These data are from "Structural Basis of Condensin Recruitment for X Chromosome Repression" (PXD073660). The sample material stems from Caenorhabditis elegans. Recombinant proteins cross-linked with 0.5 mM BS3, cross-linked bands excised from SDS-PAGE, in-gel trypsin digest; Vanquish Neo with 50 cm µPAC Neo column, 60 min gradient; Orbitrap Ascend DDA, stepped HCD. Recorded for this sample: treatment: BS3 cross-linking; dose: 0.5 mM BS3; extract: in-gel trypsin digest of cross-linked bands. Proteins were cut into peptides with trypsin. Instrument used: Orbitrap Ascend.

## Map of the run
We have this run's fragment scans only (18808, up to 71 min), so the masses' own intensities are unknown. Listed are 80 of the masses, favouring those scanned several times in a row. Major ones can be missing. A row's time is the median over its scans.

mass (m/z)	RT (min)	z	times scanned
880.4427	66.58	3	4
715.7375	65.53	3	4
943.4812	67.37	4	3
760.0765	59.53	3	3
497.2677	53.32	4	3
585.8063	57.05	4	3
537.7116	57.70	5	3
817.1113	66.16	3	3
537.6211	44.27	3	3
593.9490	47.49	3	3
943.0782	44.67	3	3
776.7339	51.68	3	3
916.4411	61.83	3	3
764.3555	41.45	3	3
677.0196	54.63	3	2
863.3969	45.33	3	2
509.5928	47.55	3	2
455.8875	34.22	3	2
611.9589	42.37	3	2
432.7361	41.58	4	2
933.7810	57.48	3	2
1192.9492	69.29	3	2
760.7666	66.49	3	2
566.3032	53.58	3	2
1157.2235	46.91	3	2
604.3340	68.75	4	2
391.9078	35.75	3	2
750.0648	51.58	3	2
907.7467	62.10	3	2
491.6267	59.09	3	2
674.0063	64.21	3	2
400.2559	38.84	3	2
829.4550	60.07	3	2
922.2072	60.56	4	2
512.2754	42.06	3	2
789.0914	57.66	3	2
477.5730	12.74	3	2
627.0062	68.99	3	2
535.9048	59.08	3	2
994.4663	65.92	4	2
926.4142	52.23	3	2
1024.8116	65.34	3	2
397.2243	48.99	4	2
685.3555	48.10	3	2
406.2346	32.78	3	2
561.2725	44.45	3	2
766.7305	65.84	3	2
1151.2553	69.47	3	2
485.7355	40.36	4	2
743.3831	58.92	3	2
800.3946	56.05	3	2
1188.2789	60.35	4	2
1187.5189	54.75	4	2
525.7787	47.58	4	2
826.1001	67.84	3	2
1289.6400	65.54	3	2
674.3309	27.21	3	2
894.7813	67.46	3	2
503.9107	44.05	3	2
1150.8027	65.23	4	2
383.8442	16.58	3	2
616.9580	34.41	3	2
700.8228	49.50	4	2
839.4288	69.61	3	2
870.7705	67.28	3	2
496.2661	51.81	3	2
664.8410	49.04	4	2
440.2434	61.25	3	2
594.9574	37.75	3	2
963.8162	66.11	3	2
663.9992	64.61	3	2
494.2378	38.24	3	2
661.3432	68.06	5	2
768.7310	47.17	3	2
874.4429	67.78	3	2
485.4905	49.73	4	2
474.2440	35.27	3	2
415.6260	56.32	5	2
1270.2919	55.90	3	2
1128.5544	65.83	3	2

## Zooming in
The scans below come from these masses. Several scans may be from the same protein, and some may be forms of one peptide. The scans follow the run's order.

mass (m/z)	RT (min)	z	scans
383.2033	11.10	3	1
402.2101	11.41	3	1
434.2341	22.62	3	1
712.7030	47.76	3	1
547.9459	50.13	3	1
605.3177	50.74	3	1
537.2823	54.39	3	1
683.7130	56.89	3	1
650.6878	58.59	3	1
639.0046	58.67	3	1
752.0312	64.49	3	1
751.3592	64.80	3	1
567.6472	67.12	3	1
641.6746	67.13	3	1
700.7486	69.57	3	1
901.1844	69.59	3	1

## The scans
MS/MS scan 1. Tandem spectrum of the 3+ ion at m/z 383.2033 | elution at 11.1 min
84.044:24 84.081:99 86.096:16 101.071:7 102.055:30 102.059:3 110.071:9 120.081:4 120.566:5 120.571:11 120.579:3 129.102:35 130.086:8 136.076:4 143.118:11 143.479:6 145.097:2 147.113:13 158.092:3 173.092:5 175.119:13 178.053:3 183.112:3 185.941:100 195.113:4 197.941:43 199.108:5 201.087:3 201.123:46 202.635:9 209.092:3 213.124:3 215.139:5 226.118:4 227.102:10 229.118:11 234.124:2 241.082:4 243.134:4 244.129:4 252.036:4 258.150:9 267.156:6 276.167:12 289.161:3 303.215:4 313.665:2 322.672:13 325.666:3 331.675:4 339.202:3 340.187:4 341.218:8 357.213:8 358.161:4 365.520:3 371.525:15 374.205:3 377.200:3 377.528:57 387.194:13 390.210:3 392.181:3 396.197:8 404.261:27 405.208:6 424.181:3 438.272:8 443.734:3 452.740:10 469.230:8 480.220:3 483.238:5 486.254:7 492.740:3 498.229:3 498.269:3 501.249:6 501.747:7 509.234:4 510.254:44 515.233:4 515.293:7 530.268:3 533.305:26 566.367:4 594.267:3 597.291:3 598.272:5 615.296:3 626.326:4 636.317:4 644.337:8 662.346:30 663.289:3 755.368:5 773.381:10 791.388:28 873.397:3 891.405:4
Hits:
1. KDLEEETRK - 0.99
Protein: Condensin complex subunit capg-1 (capg-1, G5EFJ4)
Peak labels: 84.081 is imm(K-NH3) | 377.528 is prec-NH3+++ | 201.123 is int DL-CO | 510.254 is y8++ | 129.102 is y1-H2O | 662.346 is y5 | 102.055 is imm(E) | 791.388 is y6 | 404.261 is y3 | 533.305 is y4 | 84.044 is imm(E-H2O) | 86.096 is imm(L/I) | 387.194 is y6-H2O++ | 322.672 is y5-H2O++ | 147.113 is y1 | 229.118 is int DL | 773.381 is y6-H2O | 452.740 is y7++ | 227.102 is b2-NH3 | 258.150 is y4-H2O++ | 202.635 is y3++ | 644.337 is y5-H2O | 357.213 is b3 | 130.086 is y1-NH3 | 469.230 is b4-NH3 | 396.197 is y6++ | 515.293 is y4-H2O | 486.254 is b4 | 501.747 is b8++ 13C | 501.249 is b8++ | 267.156 is y4++ | 598.272 is b5-NH3 | 215.139 is int LE-CO | 244.129 is b2 | 331.675 is y5++ | 340.187 is b3-NH3 | 303.215 is y2 | 243.134 is int LE | 226.118 is b2-H2O | 358.161 is int DLE | 615.296 is b5 | 339.202 is b3-H2O | 377.200 is prec-H2O+++ | 492.740 is b8-NH3++ | 443.734 is y7-H2O++ | 597.291 is b5-H2O

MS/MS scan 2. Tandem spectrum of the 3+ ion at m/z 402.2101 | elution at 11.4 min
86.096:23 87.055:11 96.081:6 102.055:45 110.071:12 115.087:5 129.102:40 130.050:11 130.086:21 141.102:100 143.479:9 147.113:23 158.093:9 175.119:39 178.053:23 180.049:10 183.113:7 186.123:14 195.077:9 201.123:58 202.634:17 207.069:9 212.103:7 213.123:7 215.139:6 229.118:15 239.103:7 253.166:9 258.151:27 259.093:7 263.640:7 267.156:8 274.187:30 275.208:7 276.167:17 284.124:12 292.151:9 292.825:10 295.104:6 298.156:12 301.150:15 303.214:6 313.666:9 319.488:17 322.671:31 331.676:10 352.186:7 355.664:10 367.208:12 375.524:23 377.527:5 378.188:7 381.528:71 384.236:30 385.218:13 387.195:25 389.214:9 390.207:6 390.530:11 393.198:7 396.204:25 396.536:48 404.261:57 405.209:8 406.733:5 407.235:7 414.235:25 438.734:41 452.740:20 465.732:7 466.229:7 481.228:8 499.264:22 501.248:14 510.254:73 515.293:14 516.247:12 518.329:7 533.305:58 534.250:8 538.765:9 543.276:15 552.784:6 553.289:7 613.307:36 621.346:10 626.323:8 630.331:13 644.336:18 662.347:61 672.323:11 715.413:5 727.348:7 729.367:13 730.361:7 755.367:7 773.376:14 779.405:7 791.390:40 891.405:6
Against scan 1, this peptide measures about 57.02 Da heavier. Shared peaks include scan 1's y3++, y4, y4++, y5, y5++, y6, y7++ and y8++. Moved by the same mass: that scan's b2 to 301.150, b3 to 414.235, b4 to 543.276, b5 to 672.323.
Hits:
1. K(cam)DLEEETRK - 0.60
2. (cam)-KDLEEETRK - 0.25
The doubt is over which residue is modified.
Protein: Condensin complex subunit capg-1 (capg-1, G5EFJ4)
Peak labels under the best match: 510.254 is y8++ | 662.347 is y5 | 533.305 is y4 | 404.261 is y3 | 396.536 is prec-NH3+++ | 102.055 is imm(E) | 791.390 is y6 | 129.102 is y1-H2O | 322.671 is y5-H2O++ | 258.151 is y4-H2O++ | 414.235 is b3 | 387.195 is y6-H2O++ | 147.113 is y1 | 86.096 is imm(L/I) | 130.086 is y1-NH3 | 452.740 is y7++ | 644.336 is y5-H2O | 202.634 is y3++ | 301.150 is b2 | 543.276 is b4 | 501.248 is y8-H2O++ | 773.376 is y6-H2O | 515.293 is y4-H2O | 284.124 is b2-NH3 | 672.323 is b5 | 331.676 is y5++ | 267.156 is y4++ | 303.214 is y2

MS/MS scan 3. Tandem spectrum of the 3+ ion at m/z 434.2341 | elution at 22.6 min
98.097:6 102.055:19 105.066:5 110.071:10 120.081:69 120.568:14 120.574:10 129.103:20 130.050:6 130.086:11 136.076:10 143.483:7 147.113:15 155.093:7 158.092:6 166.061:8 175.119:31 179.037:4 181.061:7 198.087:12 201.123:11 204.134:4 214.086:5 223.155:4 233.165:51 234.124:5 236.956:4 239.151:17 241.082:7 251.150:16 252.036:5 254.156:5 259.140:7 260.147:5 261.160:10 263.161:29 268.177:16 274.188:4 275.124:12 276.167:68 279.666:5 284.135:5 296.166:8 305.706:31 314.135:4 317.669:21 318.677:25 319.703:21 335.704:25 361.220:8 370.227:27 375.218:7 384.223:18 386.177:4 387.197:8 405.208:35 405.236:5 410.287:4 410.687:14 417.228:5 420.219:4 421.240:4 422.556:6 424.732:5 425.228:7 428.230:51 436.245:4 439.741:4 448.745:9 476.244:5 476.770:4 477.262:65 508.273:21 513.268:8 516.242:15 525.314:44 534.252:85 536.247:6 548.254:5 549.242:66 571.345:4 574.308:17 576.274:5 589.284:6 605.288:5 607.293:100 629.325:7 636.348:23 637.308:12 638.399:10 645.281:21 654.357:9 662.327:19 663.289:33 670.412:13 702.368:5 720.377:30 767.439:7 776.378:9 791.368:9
Hits:
1. (+26)-VRKDLEEETR - 0.70
2. something unlisted - 0.30
Protein: Condensin complex subunit capg-1 (capg-1, G5EFJ4), if the peptide is right
Peak labels: 534.252 is y4 | 276.167 is y2 | 428.230 is prec-H2O+++ | 525.314 is b4 | 405.208 is y3 | 663.289 is y5 | 175.119 is y1 | 263.161 is b4++ | 645.281 is y5-H2O | 319.703 is b5++ | 102.055 is imm(E) | 384.223 is b6++ | 516.242 is y4-H2O | 638.399 is b5 | 448.745 is b7++ | 776.378 is y6 | 513.268 is b8++ | 387.197 is y3-H2O | 259.140 is y2-NH3 | 375.218 is b6-H2O++ | 767.439 is b6 | 98.097 is a1 | 158.092 is y1-NH3 | 254.156 is b4-H2O++ | 439.741 is b7-H2O++ | 410.287 is b3

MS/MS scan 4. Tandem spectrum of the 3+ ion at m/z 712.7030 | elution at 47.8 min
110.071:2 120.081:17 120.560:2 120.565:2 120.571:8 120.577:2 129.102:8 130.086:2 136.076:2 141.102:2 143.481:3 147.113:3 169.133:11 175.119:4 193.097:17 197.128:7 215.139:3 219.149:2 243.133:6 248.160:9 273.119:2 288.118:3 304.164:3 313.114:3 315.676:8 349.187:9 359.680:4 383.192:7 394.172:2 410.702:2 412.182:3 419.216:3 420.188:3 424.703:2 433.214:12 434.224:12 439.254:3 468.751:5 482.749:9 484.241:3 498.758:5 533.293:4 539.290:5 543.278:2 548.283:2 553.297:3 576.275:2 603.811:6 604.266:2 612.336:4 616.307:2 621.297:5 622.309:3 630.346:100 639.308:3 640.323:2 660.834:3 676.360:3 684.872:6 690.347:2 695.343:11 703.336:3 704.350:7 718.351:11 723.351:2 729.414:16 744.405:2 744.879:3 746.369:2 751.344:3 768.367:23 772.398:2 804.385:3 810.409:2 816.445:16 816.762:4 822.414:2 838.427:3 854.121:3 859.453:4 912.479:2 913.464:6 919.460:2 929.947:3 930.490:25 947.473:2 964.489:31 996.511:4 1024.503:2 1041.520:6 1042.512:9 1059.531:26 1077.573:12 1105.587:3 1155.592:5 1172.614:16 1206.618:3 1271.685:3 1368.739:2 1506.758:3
Hits:
1. YK(cam)SGQFPVIENSVPVGETK - 0.60
2. (cam)-YKSGQFPVIENSVPVGETK - 0.10
3. something unlisted - 0.30
The doubt is over which residue is modified.
Protein: Condensin complex subunit capg-1 (capg-1, G5EFJ4), if the peptide is right
Peak labels under the best match: 630.346 is y6 | 964.489 is b8 | 1059.531 is y10 | 930.490 is y9 | 768.367 is b6 | 120.081 is imm(F) | 729.414 is y7 | 816.445 is y8 | 1172.614 is y11 | 434.224 is y4 | 1077.573 is b9 | 433.214 is b7++ | 695.343 is b12-H2O++ | 169.133 is int PV-CO | 1042.512 is y10-NH3 | 482.749 is b8++ | 349.187 is b2 | 248.160 is y2 | 129.102 is y1-H2O | 315.676 is y6++ | 197.128 is int PV | 704.350 is b12++ | 383.192 is int PVGE | 684.872 is y13++ | 243.133 is int IE | 603.811 is b10++ | 913.464 is y9-NH3 | 1041.520 is y10-H2O | 621.297 is b5 | 539.290 is b9++ | 1155.592 is y11-NH3 | 612.336 is y6-H2O | 533.293 is y5 | 1206.618 is b10 | 484.241 is int PVGET | 420.188 is int SGQF | 215.139 is int IE-CO | 288.118 is int GET | 553.297 is int PVIEN | 147.113 is y1 | 1506.758 is b13 | 439.254 is int PVIE | 676.360 is y13-NH3++ | 660.834 is b11++ | 751.344 is b6-NH3 | 744.879 is b13-H2O++ | 1271.685 is y12 | 424.703 is b7-NH3++ | 273.119 is int SGQ | 604.266 is b5-NH3 | 1368.739 is y13 | 130.086 is y1-NH3 | 912.479 is y9-H2O | 136.076 is imm(Y)

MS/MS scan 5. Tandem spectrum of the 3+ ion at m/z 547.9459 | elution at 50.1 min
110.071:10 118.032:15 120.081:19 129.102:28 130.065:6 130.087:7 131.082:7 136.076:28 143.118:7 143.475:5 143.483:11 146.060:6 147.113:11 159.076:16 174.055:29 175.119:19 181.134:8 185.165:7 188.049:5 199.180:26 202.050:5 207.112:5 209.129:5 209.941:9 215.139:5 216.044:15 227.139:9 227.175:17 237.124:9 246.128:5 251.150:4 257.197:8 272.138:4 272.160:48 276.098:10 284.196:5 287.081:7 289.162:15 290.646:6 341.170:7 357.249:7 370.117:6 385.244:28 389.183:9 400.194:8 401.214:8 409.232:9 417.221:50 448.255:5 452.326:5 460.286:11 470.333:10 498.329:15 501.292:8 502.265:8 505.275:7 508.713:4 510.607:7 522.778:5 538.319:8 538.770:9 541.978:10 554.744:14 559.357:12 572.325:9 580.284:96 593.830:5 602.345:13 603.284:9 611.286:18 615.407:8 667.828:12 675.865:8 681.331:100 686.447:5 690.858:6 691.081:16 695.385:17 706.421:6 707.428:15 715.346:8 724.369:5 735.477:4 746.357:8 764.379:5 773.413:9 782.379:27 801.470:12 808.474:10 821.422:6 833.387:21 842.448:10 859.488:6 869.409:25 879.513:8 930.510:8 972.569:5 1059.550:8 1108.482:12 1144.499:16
Hits:
1. TGILLGW(diox)STTYQNR - 0.90
Protein: Condensin complex subunit capg-1 (capg-1, G5EFJ4)
Peak labels: 681.331 is y5 | 580.284 is y4 | 417.221 is y3 | 272.160 is b3 | 385.244 is b4 | 136.076 is imm(Y) | 782.379 is y6 | 199.180 is int IL-CO | 869.409 is y7 | 175.119 is y1 | 227.175 is int IL | 1144.499 is y9 | 159.076 is b2 | 498.329 is b5 | 289.162 is y2 | 276.098 is int GW(diox) | 842.448 is b8-H2O | 470.333 is a5 | 389.183 is int LGW(diox) | 773.413 is b7 | 400.194 is y3-NH3 | 502.265 is int LLGW(diox) | 131.082 is a2 | 357.249 is a4 | 341.170 is y5++ | 290.646 is y4++ | 284.196 is int GIL | 272.138 is y2-NH3

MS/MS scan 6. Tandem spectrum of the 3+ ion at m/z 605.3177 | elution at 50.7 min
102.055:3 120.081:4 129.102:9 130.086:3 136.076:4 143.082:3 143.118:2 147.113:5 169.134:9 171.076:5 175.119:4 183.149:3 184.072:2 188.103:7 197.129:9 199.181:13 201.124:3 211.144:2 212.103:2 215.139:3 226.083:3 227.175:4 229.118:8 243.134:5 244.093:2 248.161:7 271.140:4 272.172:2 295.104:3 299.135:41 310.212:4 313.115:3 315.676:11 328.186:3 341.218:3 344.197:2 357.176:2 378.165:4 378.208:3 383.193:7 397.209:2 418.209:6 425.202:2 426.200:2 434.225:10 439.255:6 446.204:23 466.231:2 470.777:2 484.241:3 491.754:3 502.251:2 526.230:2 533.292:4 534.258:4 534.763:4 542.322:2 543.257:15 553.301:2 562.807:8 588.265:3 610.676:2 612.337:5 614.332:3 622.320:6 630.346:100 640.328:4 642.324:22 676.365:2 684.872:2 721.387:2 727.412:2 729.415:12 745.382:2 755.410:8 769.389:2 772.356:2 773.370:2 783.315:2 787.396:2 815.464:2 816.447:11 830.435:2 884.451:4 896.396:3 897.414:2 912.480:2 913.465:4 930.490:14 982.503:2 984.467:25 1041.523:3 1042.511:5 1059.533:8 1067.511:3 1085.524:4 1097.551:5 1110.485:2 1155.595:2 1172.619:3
Hits:
1. (+26)-SGQFPVIENSVPVGETK - 0.90
Protein: Condensin complex subunit capg-1 (capg-1, G5EFJ4)
Peak labels: 630.346 is y6 | 299.135 is b3 | 446.204 is b4 | 642.324 is b6 | 543.257 is b5 | 930.490 is y9 | 729.415 is y7 | 816.447 is y8 | 315.676 is y6++ | 434.225 is y4 | 169.134 is int PV-CO | 129.102 is y1-H2O | 197.129 is int PV | 1059.533 is y10 | 755.410 is b7 | 248.161 is y2 | 383.193 is int PVGE | 418.209 is a4 | 439.255 is int PVIE | 1042.511 is y10-NH3 | 243.134 is int IE | 612.337 is y6-H2O | 147.113 is y1 | 171.076 is b2 | 640.328 is int PVIENS | 884.451 is b8 | 310.212 is int PVI | 913.465 is y9-NH3 | 271.140 is a3 | 120.081 is imm(F) | 1085.524 is b10 | 533.292 is y5 | 1067.511 is b10-H2O | 130.086 is y1-NH3 | 484.241 is int PVGET | 226.083 is int EN-H2O | 614.332 is a6 | 1172.619 is y11 | 102.055 is imm(E) | 215.139 is int IE-CO | 1041.523 is y10-H2O | 143.082 is a2 | 344.197 is int FPV | 244.093 is int EN | 676.365 is y13-NH3++ | 912.480 is y9-H2O | 684.872 is y13++ | 553.301 is int PVIEN | 526.230 is b5-NH3 | 1155.595 is y11-NH3 | 357.176 is int IEN | 727.412 is a7

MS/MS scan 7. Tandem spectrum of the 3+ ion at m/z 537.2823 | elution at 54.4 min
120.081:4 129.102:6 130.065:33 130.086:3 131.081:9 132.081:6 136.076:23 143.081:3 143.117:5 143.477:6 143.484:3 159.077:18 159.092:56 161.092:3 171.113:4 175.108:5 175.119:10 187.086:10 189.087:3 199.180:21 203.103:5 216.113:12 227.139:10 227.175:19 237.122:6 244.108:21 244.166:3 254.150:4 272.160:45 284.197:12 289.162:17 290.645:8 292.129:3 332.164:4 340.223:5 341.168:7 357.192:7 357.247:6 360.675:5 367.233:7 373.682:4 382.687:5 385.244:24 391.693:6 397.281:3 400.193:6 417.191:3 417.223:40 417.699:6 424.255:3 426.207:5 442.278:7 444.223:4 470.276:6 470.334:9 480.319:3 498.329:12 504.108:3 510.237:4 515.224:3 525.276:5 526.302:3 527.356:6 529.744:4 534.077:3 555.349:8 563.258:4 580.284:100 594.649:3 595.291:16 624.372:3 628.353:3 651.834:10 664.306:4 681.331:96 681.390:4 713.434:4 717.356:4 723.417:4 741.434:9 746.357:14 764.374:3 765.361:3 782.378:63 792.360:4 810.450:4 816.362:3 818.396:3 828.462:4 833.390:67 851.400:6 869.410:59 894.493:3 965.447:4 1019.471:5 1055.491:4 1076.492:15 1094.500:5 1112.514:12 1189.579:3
Against scan 5, the neutral mass is about 31.99 Da lighter. The peaks in common include that scan's y2, y3, y4, y4++, y5, y5++, y6 and y7. Shifted by that mass: that scan's b7 to 741.434, y9 to 1112.514.
Hits:
1. TGILLGWSTTYQNR - 0.99
Protein: Condensin complex subunit capg-1 (capg-1, G5EFJ4)
Peak labels: 580.284 is y4 | 681.331 is y5 | 782.378 is y6 | 869.410 is y7 | 159.092 is imm(W) | 272.160 is b3 | 417.223 is y3 | 385.244 is b4 | 136.076 is imm(Y) | 244.108 is int GW | 199.180 is int IL-CO | 227.175 is int IL | 159.077 is b2 | 289.162 is y2 | 284.197 is int GIL | 216.113 is int GW-CO | 498.329 is b5 | 1112.514 is y9 | 175.119 is y1 | 131.081 is a2 | 470.334 is a5 | 741.434 is b7 | 290.645 is y4++ | 555.349 is b6 | 357.192 is int LGW | 341.168 is y5++ | 367.233 is b4-H2O | 357.247 is a4 | 527.356 is a6 | 391.693 is y6++ | 851.400 is y7-H2O | 400.193 is y3-NH3 | 470.276 is int LLGW | 143.117 is int GI-CO | 175.108 is int TT-CO | 1094.500 is y9-H2O | 382.687 is y6-H2O++ | 203.103 is int TT | 426.207 is y7-H2O++ | 810.450 is b8-H2O | 332.164 is y5-H2O++ | 828.462 is b8 | 563.258 is y4-NH3 | 171.113 is int GI | 723.417 is b7-H2O | 444.223 is int LGWS | 254.150 is b3-H2O | 713.434 is a7 | 1055.491 is y8 | 664.306 is y5-NH3 | 189.087 is int ST | 480.319 is b5-H2O | 161.092 is int ST-CO | 292.129 is int YQ | 397.281 is int GILL | 244.166 is a3 | 764.374 is y6-H2O

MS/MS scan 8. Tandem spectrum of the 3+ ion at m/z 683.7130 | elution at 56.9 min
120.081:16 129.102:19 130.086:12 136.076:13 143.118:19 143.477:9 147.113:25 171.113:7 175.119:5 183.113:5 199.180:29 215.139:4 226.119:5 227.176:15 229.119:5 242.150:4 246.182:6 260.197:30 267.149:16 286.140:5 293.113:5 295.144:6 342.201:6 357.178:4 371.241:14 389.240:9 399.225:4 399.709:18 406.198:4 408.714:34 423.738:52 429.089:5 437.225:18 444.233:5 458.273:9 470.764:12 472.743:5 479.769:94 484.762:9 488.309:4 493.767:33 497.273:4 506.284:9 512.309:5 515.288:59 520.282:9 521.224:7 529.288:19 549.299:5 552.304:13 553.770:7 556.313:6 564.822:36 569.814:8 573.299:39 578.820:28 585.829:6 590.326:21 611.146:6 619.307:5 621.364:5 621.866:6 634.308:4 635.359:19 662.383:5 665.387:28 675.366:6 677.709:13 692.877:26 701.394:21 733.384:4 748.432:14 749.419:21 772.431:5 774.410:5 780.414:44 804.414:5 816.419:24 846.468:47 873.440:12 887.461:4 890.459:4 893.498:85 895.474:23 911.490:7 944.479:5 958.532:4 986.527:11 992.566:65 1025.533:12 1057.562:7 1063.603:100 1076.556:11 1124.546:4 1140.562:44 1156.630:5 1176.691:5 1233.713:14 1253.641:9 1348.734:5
Hits:
1. RTISDKDGIAVIDLYELK - 0.99
Protein: Condensin complex subunit capg-1 (capg-1, G5EFJ4)
Peak labels: 1063.603 is y9 | 893.498 is y7 | 992.566 is y8 | 780.414 is y6 | 573.299 is b5 | 408.714 is b7++ | 493.767 is b9++ | 260.197 is y2 | 665.387 is y5 | 578.820 is b11++ | 692.877 is b13++ | 147.113 is y1 | 816.419 is b7 | 895.474 is b16++ | 701.394 is b6 | 749.419 is b14++ | 129.102 is y1-H2O | 529.288 is b10++ | 635.359 is b12++ | 143.118 is int GI-CO | 437.225 is b8++ | 399.709 is b7-H2O++ | 371.241 is b3 | 1233.713 is y11 | 677.709 is prec-H2O+++ | 552.304 is y4 | 136.076 is imm(Y) | 873.440 is b8 | 130.086 is y1-NH3 | 986.527 is b9 | 520.282 is b10-H2O++ | 458.273 is b4 | 389.240 is y3 | 484.762 is b9-H2O++ | 569.814 is b11-H2O++ | 171.113 is int GI | 1057.562 is b10 | 521.224 is int DLYE | 342.201 is int IDL | 286.140 is int DGI | 1348.734 is y12 | 1156.630 is b11 | 293.113 is int YE | 229.119 is int ID | 1176.691 is y10 | 406.198 is int LYE | 399.225 is int AVID | 215.139 is int TI | 958.532 is a9 | 242.150 is int GIA | 357.178 is int DGIA

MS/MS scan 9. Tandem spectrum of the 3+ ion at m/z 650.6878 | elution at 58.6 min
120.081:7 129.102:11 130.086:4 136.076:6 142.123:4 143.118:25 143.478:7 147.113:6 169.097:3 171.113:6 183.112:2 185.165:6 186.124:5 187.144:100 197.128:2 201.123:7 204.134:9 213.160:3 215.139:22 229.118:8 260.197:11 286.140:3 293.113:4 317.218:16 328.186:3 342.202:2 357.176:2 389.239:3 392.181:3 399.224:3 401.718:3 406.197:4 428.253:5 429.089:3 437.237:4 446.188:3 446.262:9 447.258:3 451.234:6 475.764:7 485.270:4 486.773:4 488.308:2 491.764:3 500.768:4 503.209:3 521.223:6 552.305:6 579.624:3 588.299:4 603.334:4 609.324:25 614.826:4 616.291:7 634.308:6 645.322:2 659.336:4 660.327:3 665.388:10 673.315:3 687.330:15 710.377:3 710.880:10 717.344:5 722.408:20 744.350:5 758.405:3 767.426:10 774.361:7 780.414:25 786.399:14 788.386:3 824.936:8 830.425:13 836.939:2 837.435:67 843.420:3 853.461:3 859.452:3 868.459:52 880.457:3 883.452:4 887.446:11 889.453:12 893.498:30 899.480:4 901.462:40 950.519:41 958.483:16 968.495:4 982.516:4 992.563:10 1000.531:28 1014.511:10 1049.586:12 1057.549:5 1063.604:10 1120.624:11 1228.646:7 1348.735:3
Against scan 8, this peptide measures about 99.08 Da lighter. Shared peaks include that scan's y1 and y2. Shifted by that mass: scan 8's b7 to 717.344.
Hits:
1. TISDKDGIAVIDLYE(cam)LK - 0.65
2. something unlisted - 0.35
Protein: Condensin complex subunit capg-1 (capg-1, G5EFJ4), if the peptide is right
Peak labels: 187.144 is a2 | 837.435 is y6 | 868.459 is y15++ | 950.519 is y7 | 901.462 is b9 | 1000.531 is b10 | 143.118 is int GI-CO | 609.324 is y4 | 215.139 is b2 | 722.408 is y5 | 830.425 is b8 | 1049.586 is y8 | 129.102 is y1-H2O | 260.197 is y2 | 1120.624 is y9 | 767.426 is y13++ | 446.262 is y3 | 229.118 is int ID | 824.936 is y14++ | 475.764 is y7++ | 201.123 is int IS | 1228.646 is b12 | 185.165 is int VI-CO | 171.113 is int GI | 552.305 is y9-NH3++ | 451.234 is b9++ | 147.113 is y1 | 136.076 is imm(Y) | 428.253 is y3-H2O | 717.344 is b7 | 500.768 is b10++ | 130.086 is y1-NH3 | 614.826 is b12++ | 883.452 is b9-H2O | 982.516 is b10-H2O | 859.452 is y15-H2O++ | 392.181 is int DLY | 399.224 is int AVID | 446.188 is int SDKD | 328.186 is int VID | 286.140 is int DGI | 491.764 is b10-H2O++ | 213.160 is int VI | 342.202 is int IDL | 197.128 is b2-H2O | 183.112 is int IS-H2O | 357.176 is int DGIA

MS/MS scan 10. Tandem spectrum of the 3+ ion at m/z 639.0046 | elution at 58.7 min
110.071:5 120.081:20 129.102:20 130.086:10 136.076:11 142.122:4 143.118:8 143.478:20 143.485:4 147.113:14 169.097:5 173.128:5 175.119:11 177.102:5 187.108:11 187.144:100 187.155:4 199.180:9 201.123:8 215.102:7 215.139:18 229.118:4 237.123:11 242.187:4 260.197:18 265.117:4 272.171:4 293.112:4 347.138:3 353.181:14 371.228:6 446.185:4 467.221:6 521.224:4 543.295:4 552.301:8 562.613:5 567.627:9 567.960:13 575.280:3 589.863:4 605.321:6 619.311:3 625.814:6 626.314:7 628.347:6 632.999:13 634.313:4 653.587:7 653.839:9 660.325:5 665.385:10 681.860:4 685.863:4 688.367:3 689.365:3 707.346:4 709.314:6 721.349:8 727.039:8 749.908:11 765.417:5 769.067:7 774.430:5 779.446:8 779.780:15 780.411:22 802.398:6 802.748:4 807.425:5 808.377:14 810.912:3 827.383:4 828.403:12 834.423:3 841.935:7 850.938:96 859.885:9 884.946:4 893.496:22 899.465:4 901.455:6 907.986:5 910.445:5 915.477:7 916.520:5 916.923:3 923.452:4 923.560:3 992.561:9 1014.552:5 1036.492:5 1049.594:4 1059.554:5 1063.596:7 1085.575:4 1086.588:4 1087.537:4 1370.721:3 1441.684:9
Against scan 8, this peptide measures about 134.13 Da lighter. Shared peaks include that scan's y1, y2, y4 and y5. Moved by the same mass, divided by the ion's charge: that scan's b13++ to 625.814 (b12++ here), b16++ to 828.403 (b15++ here).
Hits:
1. TISDKDGIAVIDLYELK with a sodium ion in place of a proton (+21.982 Da); the site is not settled - 0.90
Protein: Condensin complex subunit capg-1 (capg-1, G5EFJ4)
Peak labels: 187.144 is a2 | 850.938 is y15++ | 129.102 is y1-H2O | 215.139 is b2 | 260.197 is y2 | 147.113 is y1 | 632.999 is prec-H2O+++ | 567.960 is y15+++ 13C | 828.403 is b15++ | 749.908 is y13++ | 136.076 is imm(Y) | 130.086 is y1-NH3 | 665.385 is y5 | 567.627 is y15+++ | 201.123 is int IS | 552.301 is y4 | 626.314 is b12++ 13C | 841.935 is y15-H2O++ | 915.477 is y7 | 605.321 is y16+++ | 802.398 is y6 | 625.814 is b12++ | 901.455 is b9 | 628.347 is y11++ | 371.228 is y3-H2O | 807.425 is y14++ | 173.128 is int IS-CO | 660.325 is b6 | 1014.552 is y8 | 543.295 is y9++ | 242.187 is y2-H2O | 884.946 is b16++ | 446.185 is int SDKD | 685.863 is y12++ | 1085.575 is y9 | 293.112 is int YE | 265.117 is int YE-CO | 1370.721 is y12

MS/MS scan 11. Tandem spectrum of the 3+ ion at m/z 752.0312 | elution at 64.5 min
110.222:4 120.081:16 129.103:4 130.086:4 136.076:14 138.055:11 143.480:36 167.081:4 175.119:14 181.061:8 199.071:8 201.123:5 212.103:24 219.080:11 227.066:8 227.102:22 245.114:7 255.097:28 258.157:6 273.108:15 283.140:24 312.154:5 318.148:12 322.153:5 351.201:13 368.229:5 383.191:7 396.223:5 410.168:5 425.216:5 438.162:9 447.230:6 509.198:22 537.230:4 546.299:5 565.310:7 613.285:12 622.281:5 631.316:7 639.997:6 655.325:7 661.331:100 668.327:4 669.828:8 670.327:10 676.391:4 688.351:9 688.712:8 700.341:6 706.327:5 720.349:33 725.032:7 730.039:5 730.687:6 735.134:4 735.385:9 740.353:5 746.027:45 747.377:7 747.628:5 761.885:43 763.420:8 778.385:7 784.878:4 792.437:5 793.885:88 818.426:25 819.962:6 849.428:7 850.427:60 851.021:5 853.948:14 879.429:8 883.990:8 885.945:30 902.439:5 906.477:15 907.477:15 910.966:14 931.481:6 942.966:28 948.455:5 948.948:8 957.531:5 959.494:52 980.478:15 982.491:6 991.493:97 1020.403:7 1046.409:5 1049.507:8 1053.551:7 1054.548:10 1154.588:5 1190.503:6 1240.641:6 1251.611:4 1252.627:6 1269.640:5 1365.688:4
Hits:
1. (me2)-EDPNALFTLFNDRIEEM(ox)R - 0.90
Protein: Condensin complex subunit capg-1 (capg-1, G5EFJ4)
Peak labels: 661.331 is y16+++ | 991.493 is y16++ | 793.885 is y12++ | 850.427 is y13++ | 959.494 is y16-CH4SO++ | 746.027 is prec-H2O+++ | 761.885 is y12-CH4SO++ | 720.349 is y11++ | 885.945 is y14++ | 255.097 is b2-H2O | 942.966 is y15++ | 818.426 is y13-CH4SO++ | 283.140 is int PNA | 120.081 is imm(F) | 273.108 is b2 | 910.966 is y15-CH4SO++ | 175.119 is y1 | 853.948 is y14-CH4SO++ | 613.285 is y9++ | 670.327 is y10++ 13C | 688.351 is y11-CH4SO++ | 669.828 is y10++ | 849.428 is y6 | 245.114 is a2 | 982.491 is y16-H2O++ | 258.157 is y2-CH4SO | 322.153 is y2 | 425.216 is y6++ | 396.223 is int PNAL | 784.878 is y12-H2O++ | 130.086 is a1 | 537.230 is b5-H2O | 668.327 is b6

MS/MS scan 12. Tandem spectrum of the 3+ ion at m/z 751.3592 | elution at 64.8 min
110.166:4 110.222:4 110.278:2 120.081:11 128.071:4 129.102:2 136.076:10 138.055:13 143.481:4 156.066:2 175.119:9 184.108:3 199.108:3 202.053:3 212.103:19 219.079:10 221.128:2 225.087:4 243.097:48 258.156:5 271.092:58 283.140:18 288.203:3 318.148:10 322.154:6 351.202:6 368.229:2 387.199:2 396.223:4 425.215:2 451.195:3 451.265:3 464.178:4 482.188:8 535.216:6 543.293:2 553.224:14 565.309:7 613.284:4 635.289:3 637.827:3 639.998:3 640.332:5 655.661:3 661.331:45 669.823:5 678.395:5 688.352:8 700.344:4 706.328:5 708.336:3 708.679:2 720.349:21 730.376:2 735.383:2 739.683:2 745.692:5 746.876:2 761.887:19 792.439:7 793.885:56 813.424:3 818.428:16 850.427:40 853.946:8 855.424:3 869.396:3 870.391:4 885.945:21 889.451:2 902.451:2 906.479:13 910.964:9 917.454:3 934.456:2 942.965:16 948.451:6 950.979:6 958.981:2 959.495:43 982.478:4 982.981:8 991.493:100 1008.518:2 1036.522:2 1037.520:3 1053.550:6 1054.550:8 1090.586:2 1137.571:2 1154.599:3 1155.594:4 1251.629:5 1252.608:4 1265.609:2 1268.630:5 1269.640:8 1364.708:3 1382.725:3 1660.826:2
Relative to scan 11, the neutral mass is about 2.02 Da lighter. The peaks in common include that scan's y10++, y11++, y12++, y13++, y14++, y15++, y16++ and y16+++. Moved by the same mass: that scan's b2 to 271.092.
Hits:
1. (+26)-EDPNALFTLFNDRIEEM(ox)R - 0.85
2. something unlisted - 0.15
Protein: Condensin complex subunit capg-1 (capg-1, G5EFJ4)
Peak labels: 991.493 is y16++ | 271.092 is b2 | 793.885 is y12++ | 243.097 is a2 | 661.331 is y16+++ | 959.495 is y16-CH4SO++ | 850.427 is y13++ | 720.349 is y11++ | 885.945 is y14++ | 761.887 is y12-CH4SO++ | 212.103 is int PN | 283.140 is int PNA | 818.428 is y13-CH4SO++ | 942.965 is y15++ | 553.224 is b5 | 120.081 is imm(F) | 175.119 is y1 | 910.964 is y15-CH4SO++ | 853.946 is y14-CH4SO++ | 982.981 is y16-NH3++ | 482.188 is b4 | 688.352 is y11-CH4SO++ | 535.216 is b5-H2O | 322.154 is y2 | 258.156 is y2-CH4SO | 669.823 is y10++ | 396.223 is int PNAL | 613.284 is y9++ | 128.071 is a1 | 464.178 is b4-H2O | 982.478 is y16-H2O++ | 637.827 is y10-CH4SO++ | 184.108 is int PN-CO | 451.195 is y3 | 934.456 is y15-NH3++ | 156.066 is b1 | 425.215 is y6++ | 387.199 is y3-CH4SO | 543.293 is int PNALF

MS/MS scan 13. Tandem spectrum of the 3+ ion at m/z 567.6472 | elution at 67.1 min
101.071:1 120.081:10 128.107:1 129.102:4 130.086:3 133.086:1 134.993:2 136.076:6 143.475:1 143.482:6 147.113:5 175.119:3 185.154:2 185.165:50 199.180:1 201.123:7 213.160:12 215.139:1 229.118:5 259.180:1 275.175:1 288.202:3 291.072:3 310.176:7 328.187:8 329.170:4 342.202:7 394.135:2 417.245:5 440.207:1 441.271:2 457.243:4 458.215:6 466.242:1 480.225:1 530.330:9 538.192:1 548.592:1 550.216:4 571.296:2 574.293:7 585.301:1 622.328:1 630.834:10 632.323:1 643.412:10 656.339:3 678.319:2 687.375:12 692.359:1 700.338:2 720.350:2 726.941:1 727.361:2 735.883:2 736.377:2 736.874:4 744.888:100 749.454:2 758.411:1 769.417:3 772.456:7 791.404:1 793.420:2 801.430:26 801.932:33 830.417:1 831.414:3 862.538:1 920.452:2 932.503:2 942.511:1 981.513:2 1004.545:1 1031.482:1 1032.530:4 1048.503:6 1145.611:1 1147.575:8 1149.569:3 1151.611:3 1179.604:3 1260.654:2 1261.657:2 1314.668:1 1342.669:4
Hits:
1. VIDLIVQELAQFYK with a sodium ion in place of a proton (+21.982 Da); the site is not settled - 0.90
Protein: Condensin complex subunit capg-1 (capg-1, G5EFJ4)
Peak labels: 744.888 is y12++ | 185.165 is a2 | 801.932 is y13++ 13C | 801.430 is y13++ | 687.375 is y11++ | 213.160 is b2 | 630.834 is y10++ | 120.081 is imm(F) | 1147.575 is y9 | 328.187 is b3 | 342.202 is int IDL | 201.123 is int ID-CO | 574.293 is y9++ | 310.176 is y2 | 136.076 is imm(Y) | 1048.503 is y8 | 147.113 is y1 | 229.118 is int ID | 129.102 is y1-H2O | 457.243 is y3 | 736.874 is y12-NH3++ 13C | 130.086 is y1-NH3 | 656.339 is y5 | 769.417 is y6 | 736.377 is y12-NH3++ | 441.271 is b4 | 1261.657 is y10 13C | 735.883 is y12-H2O++ | 920.452 is y7 | 932.503 is b8 | 1260.654 is y10 | 585.301 is y4 | 1031.482 is y8-NH3 | 101.071 is imm(Q)

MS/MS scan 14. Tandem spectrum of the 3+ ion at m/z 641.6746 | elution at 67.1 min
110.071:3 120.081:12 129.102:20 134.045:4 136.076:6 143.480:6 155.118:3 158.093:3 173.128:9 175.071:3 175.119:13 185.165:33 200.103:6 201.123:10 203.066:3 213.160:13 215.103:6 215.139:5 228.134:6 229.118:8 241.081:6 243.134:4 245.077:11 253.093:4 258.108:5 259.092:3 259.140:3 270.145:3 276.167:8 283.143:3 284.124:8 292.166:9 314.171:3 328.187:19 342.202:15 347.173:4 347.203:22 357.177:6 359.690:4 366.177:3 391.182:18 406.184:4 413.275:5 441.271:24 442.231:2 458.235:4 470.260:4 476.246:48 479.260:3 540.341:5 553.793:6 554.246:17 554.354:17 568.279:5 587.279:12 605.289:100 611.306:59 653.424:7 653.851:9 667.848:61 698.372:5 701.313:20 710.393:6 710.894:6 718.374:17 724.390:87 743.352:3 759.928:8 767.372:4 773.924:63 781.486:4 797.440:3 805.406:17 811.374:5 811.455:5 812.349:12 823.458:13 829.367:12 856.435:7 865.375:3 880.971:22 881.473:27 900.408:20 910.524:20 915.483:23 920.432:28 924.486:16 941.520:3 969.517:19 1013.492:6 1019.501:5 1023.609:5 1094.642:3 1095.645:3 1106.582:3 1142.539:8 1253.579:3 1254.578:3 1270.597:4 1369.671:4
Relative to scan 13, the neutral mass is about 222.08 Da heavier. Shared peaks include scan 13's b2, b3 and b4. Shifted by that mass: that scan's y7 to 1142.539 (y9 here), y8 to 1270.597 (y10 here), y9 to 1369.671 (y11 here).
Hits:
1. VIDLIVQELAQFYKED - 0.99
Protein: Condensin complex subunit capg-1 (capg-1, G5EFJ4)
Peak labels: 185.165 is a2 | 441.271 is b4 | 701.313 is y5 | 910.524 is b8 | 900.408 is y7 | 328.187 is b3 | 391.182 is y3 | 554.354 is b5 | 554.246 is y4 | 342.202 is int IDL | 213.160 is b2 | 120.081 is imm(F) | 829.367 is y6 | 812.349 is y6-NH3 | 245.077 is y2-H2O | 1142.539 is y9 | 653.424 is b6 | 357.177 is int VQE | 136.076 is imm(Y) | 1013.492 is y8 | 1023.609 is b9 | 413.275 is a4 | 568.279 is int FYKE | 1270.597 is y10 | 781.486 is b7 | 406.184 is y6-H2O++ | 1369.671 is y11 | 470.260 is int IVQE | 134.045 is y1 | 347.173 is int AQF | 1254.578 is y10-NH3 13C | 1095.645 is b10 13C | 314.171 is int ELA | 1253.579 is y10-NH3 | 1094.642 is b10 | 442.231 is int QELA

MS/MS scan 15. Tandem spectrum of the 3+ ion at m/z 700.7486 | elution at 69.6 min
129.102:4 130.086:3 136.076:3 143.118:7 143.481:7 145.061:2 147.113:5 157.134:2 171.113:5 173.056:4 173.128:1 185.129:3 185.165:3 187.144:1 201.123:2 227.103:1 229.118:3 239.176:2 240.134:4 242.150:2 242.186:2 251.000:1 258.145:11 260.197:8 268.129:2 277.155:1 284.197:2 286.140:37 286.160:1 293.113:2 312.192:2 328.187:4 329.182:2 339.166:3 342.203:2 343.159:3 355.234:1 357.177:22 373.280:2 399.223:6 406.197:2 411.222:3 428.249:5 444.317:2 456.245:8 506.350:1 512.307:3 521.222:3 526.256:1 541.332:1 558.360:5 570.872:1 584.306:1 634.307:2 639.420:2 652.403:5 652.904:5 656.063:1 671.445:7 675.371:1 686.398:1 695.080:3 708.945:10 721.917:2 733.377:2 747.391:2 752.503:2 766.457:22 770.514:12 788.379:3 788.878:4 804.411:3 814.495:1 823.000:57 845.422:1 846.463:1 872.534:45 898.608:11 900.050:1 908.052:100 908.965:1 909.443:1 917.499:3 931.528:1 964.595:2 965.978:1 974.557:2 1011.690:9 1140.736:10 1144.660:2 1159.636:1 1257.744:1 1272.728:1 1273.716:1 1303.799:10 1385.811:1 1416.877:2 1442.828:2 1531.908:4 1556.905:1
Hits:
1. DGIAVIDLYELKVLNALLK - 0.99
Protein: Condensin complex subunit capg-1 (capg-1, G5EFJ4)
Peak labels: 908.052 is y16++ | 823.000 is y14++ | 872.534 is y15++ | 286.140 is b3 | 766.457 is y13++ | 357.177 is b4 | 770.514 is y7 | 258.145 is a3 | 898.608 is y8 | 1303.799 is y11 | 708.945 is y12++ | 1140.736 is y10 | 1011.690 is y9 | 260.197 is y2 | 456.245 is b5 | 671.445 is y6 | 143.118 is int GI-CO | 399.223 is int AVID | 652.904 is y11++ 13C | 652.403 is y11++ | 147.113 is y1 | 558.360 is y5 | 171.113 is int GI | 428.249 is a5 | 1531.908 is y13 | 173.056 is b2 | 129.102 is y1-H2O | 328.187 is int VID | 229.118 is int ID | 136.076 is imm(Y) | 339.166 is b4-H2O | 130.086 is y1-NH3 | 521.222 is int DLYE | 185.129 is int IA | 373.280 is y3 | 342.203 is int IDL | 284.197 is int IAV | 145.061 is a2 | 268.129 is b3-H2O | 157.134 is int IA-CO | 201.123 is int ID-CO | 964.595 is y17++ | 406.197 is int LYE | 444.317 is y4 | 242.150 is int GIA | 242.186 is y2-H2O | 329.182 is a4 | 293.113 is int YE | 1416.877 is y12 | 541.332 is y5-NH3 | 570.872 is y10++ | 187.144 is y3++ | 506.350 is y9++ | 277.155 is int LY

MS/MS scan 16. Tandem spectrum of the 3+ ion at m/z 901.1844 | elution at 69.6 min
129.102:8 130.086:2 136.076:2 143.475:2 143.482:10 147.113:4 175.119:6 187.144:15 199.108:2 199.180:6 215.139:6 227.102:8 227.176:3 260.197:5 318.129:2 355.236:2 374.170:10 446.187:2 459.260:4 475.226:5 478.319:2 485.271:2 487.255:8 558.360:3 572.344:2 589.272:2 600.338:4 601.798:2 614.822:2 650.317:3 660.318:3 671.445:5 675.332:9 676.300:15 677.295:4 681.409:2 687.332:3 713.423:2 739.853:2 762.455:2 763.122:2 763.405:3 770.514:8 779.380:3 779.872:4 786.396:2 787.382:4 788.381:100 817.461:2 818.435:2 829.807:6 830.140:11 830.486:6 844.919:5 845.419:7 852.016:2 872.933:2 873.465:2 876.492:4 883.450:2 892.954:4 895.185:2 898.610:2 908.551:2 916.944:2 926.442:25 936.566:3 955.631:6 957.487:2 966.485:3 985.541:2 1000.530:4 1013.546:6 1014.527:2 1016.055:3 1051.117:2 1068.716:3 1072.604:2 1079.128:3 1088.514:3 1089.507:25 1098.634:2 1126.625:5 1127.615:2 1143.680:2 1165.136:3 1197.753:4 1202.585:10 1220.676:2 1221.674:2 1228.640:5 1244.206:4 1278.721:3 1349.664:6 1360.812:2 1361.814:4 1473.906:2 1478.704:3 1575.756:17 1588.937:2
Against scan 15, the neutral mass is about 601.31 Da heavier. Shared peaks include that scan's y1, y2, y3++, y5, y6 and y7.
Hits:
1. TISDKDGIAVIDLYELK(cam)VLNALLK - 0.90
Protein: Condensin complex subunit capg-1 (capg-1, G5EFJ4)
Peak labels: 187.144 is y3++ | 830.140 is y22+++ 13C | 129.102 is y1-H2O | 770.514 is y7 | 955.631 is y8 | 829.807 is y22+++ | 215.139 is b2 | 260.197 is y2 | 1228.640 is b12 | 671.445 is y6 | 1244.206 is y22++ | 1000.530 is b10 | 147.113 is y1 | 1197.753 is y10 | 1068.716 is y9 | 558.360 is y5 | 1079.128 is y19++ | 1016.055 is b18++ | 1165.136 is b21++ | 660.318 is b6 | 936.566 is y16++ | 614.822 is b12++ | 1221.674 is b22++ | 136.076 is imm(Y) | 1588.937 is y13 | 895.185 is prec-H2O+++ | 130.086 is y1-NH3 | 1072.604 is b19++ | 446.187 is int SDKD | 883.450 is b9-H2O | 1360.812 is y11 | 1473.906 is y12 | 478.319 is y8++

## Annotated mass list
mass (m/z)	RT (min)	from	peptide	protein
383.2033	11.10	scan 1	KDLEEETRK	capg-1
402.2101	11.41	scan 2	K(cam)DLEEETRK (site uncertain)	capg-1
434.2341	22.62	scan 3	(+26)-VRKDLEEETR (uncertain)	capg-1, if the peptide is right
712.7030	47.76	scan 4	YK(cam)SGQFPVIENSVPVGETK (uncertain)	capg-1, if the peptide is right
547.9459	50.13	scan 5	TGILLGW(diox)STTYQNR	capg-1
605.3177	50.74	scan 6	(+26)-SGQFPVIENSVPVGETK	capg-1
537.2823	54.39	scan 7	TGILLGWSTTYQNR	capg-1
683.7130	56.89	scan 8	RTISDKDGIAVIDLYELK	capg-1
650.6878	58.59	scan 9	TISDKDGIAVIDLYE(cam)LK (uncertain)	capg-1, if the peptide is right
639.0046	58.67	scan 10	TISDKDGIAVIDLYELK, carrying a sodium ion in place of a proton (+21.982 Da) at an undetermined site	capg-1
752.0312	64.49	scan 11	(me2)-EDPNALFTLFNDRIEEM(ox)R	capg-1
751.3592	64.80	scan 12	(+26)-EDPNALFTLFNDRIEEM(ox)R	capg-1
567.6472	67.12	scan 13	VIDLIVQELAQFYK with a sodium ion in place of a proton (+21.982 Da); the site is not settled	capg-1
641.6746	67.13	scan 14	VIDLIVQELAQFYKED	capg-1
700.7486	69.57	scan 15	DGIAVIDLYELKVLNALLK	capg-1
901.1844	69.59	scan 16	TISDKDGIAVIDLYELK(cam)VLNALLK	capg-1

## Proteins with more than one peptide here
- Scans 1, 2, 5, 6, 7, 8, 10, 11, 12, 13, 14, 15 and 16: 10 peptides of Condensin complex subunit capg-1 (capg-1, G5EFJ4). These scans cover residues 612-643, 648-664, 667-675 and 679-717 of its 1153 residues. Scans 3, 4 and 9 may belong here too.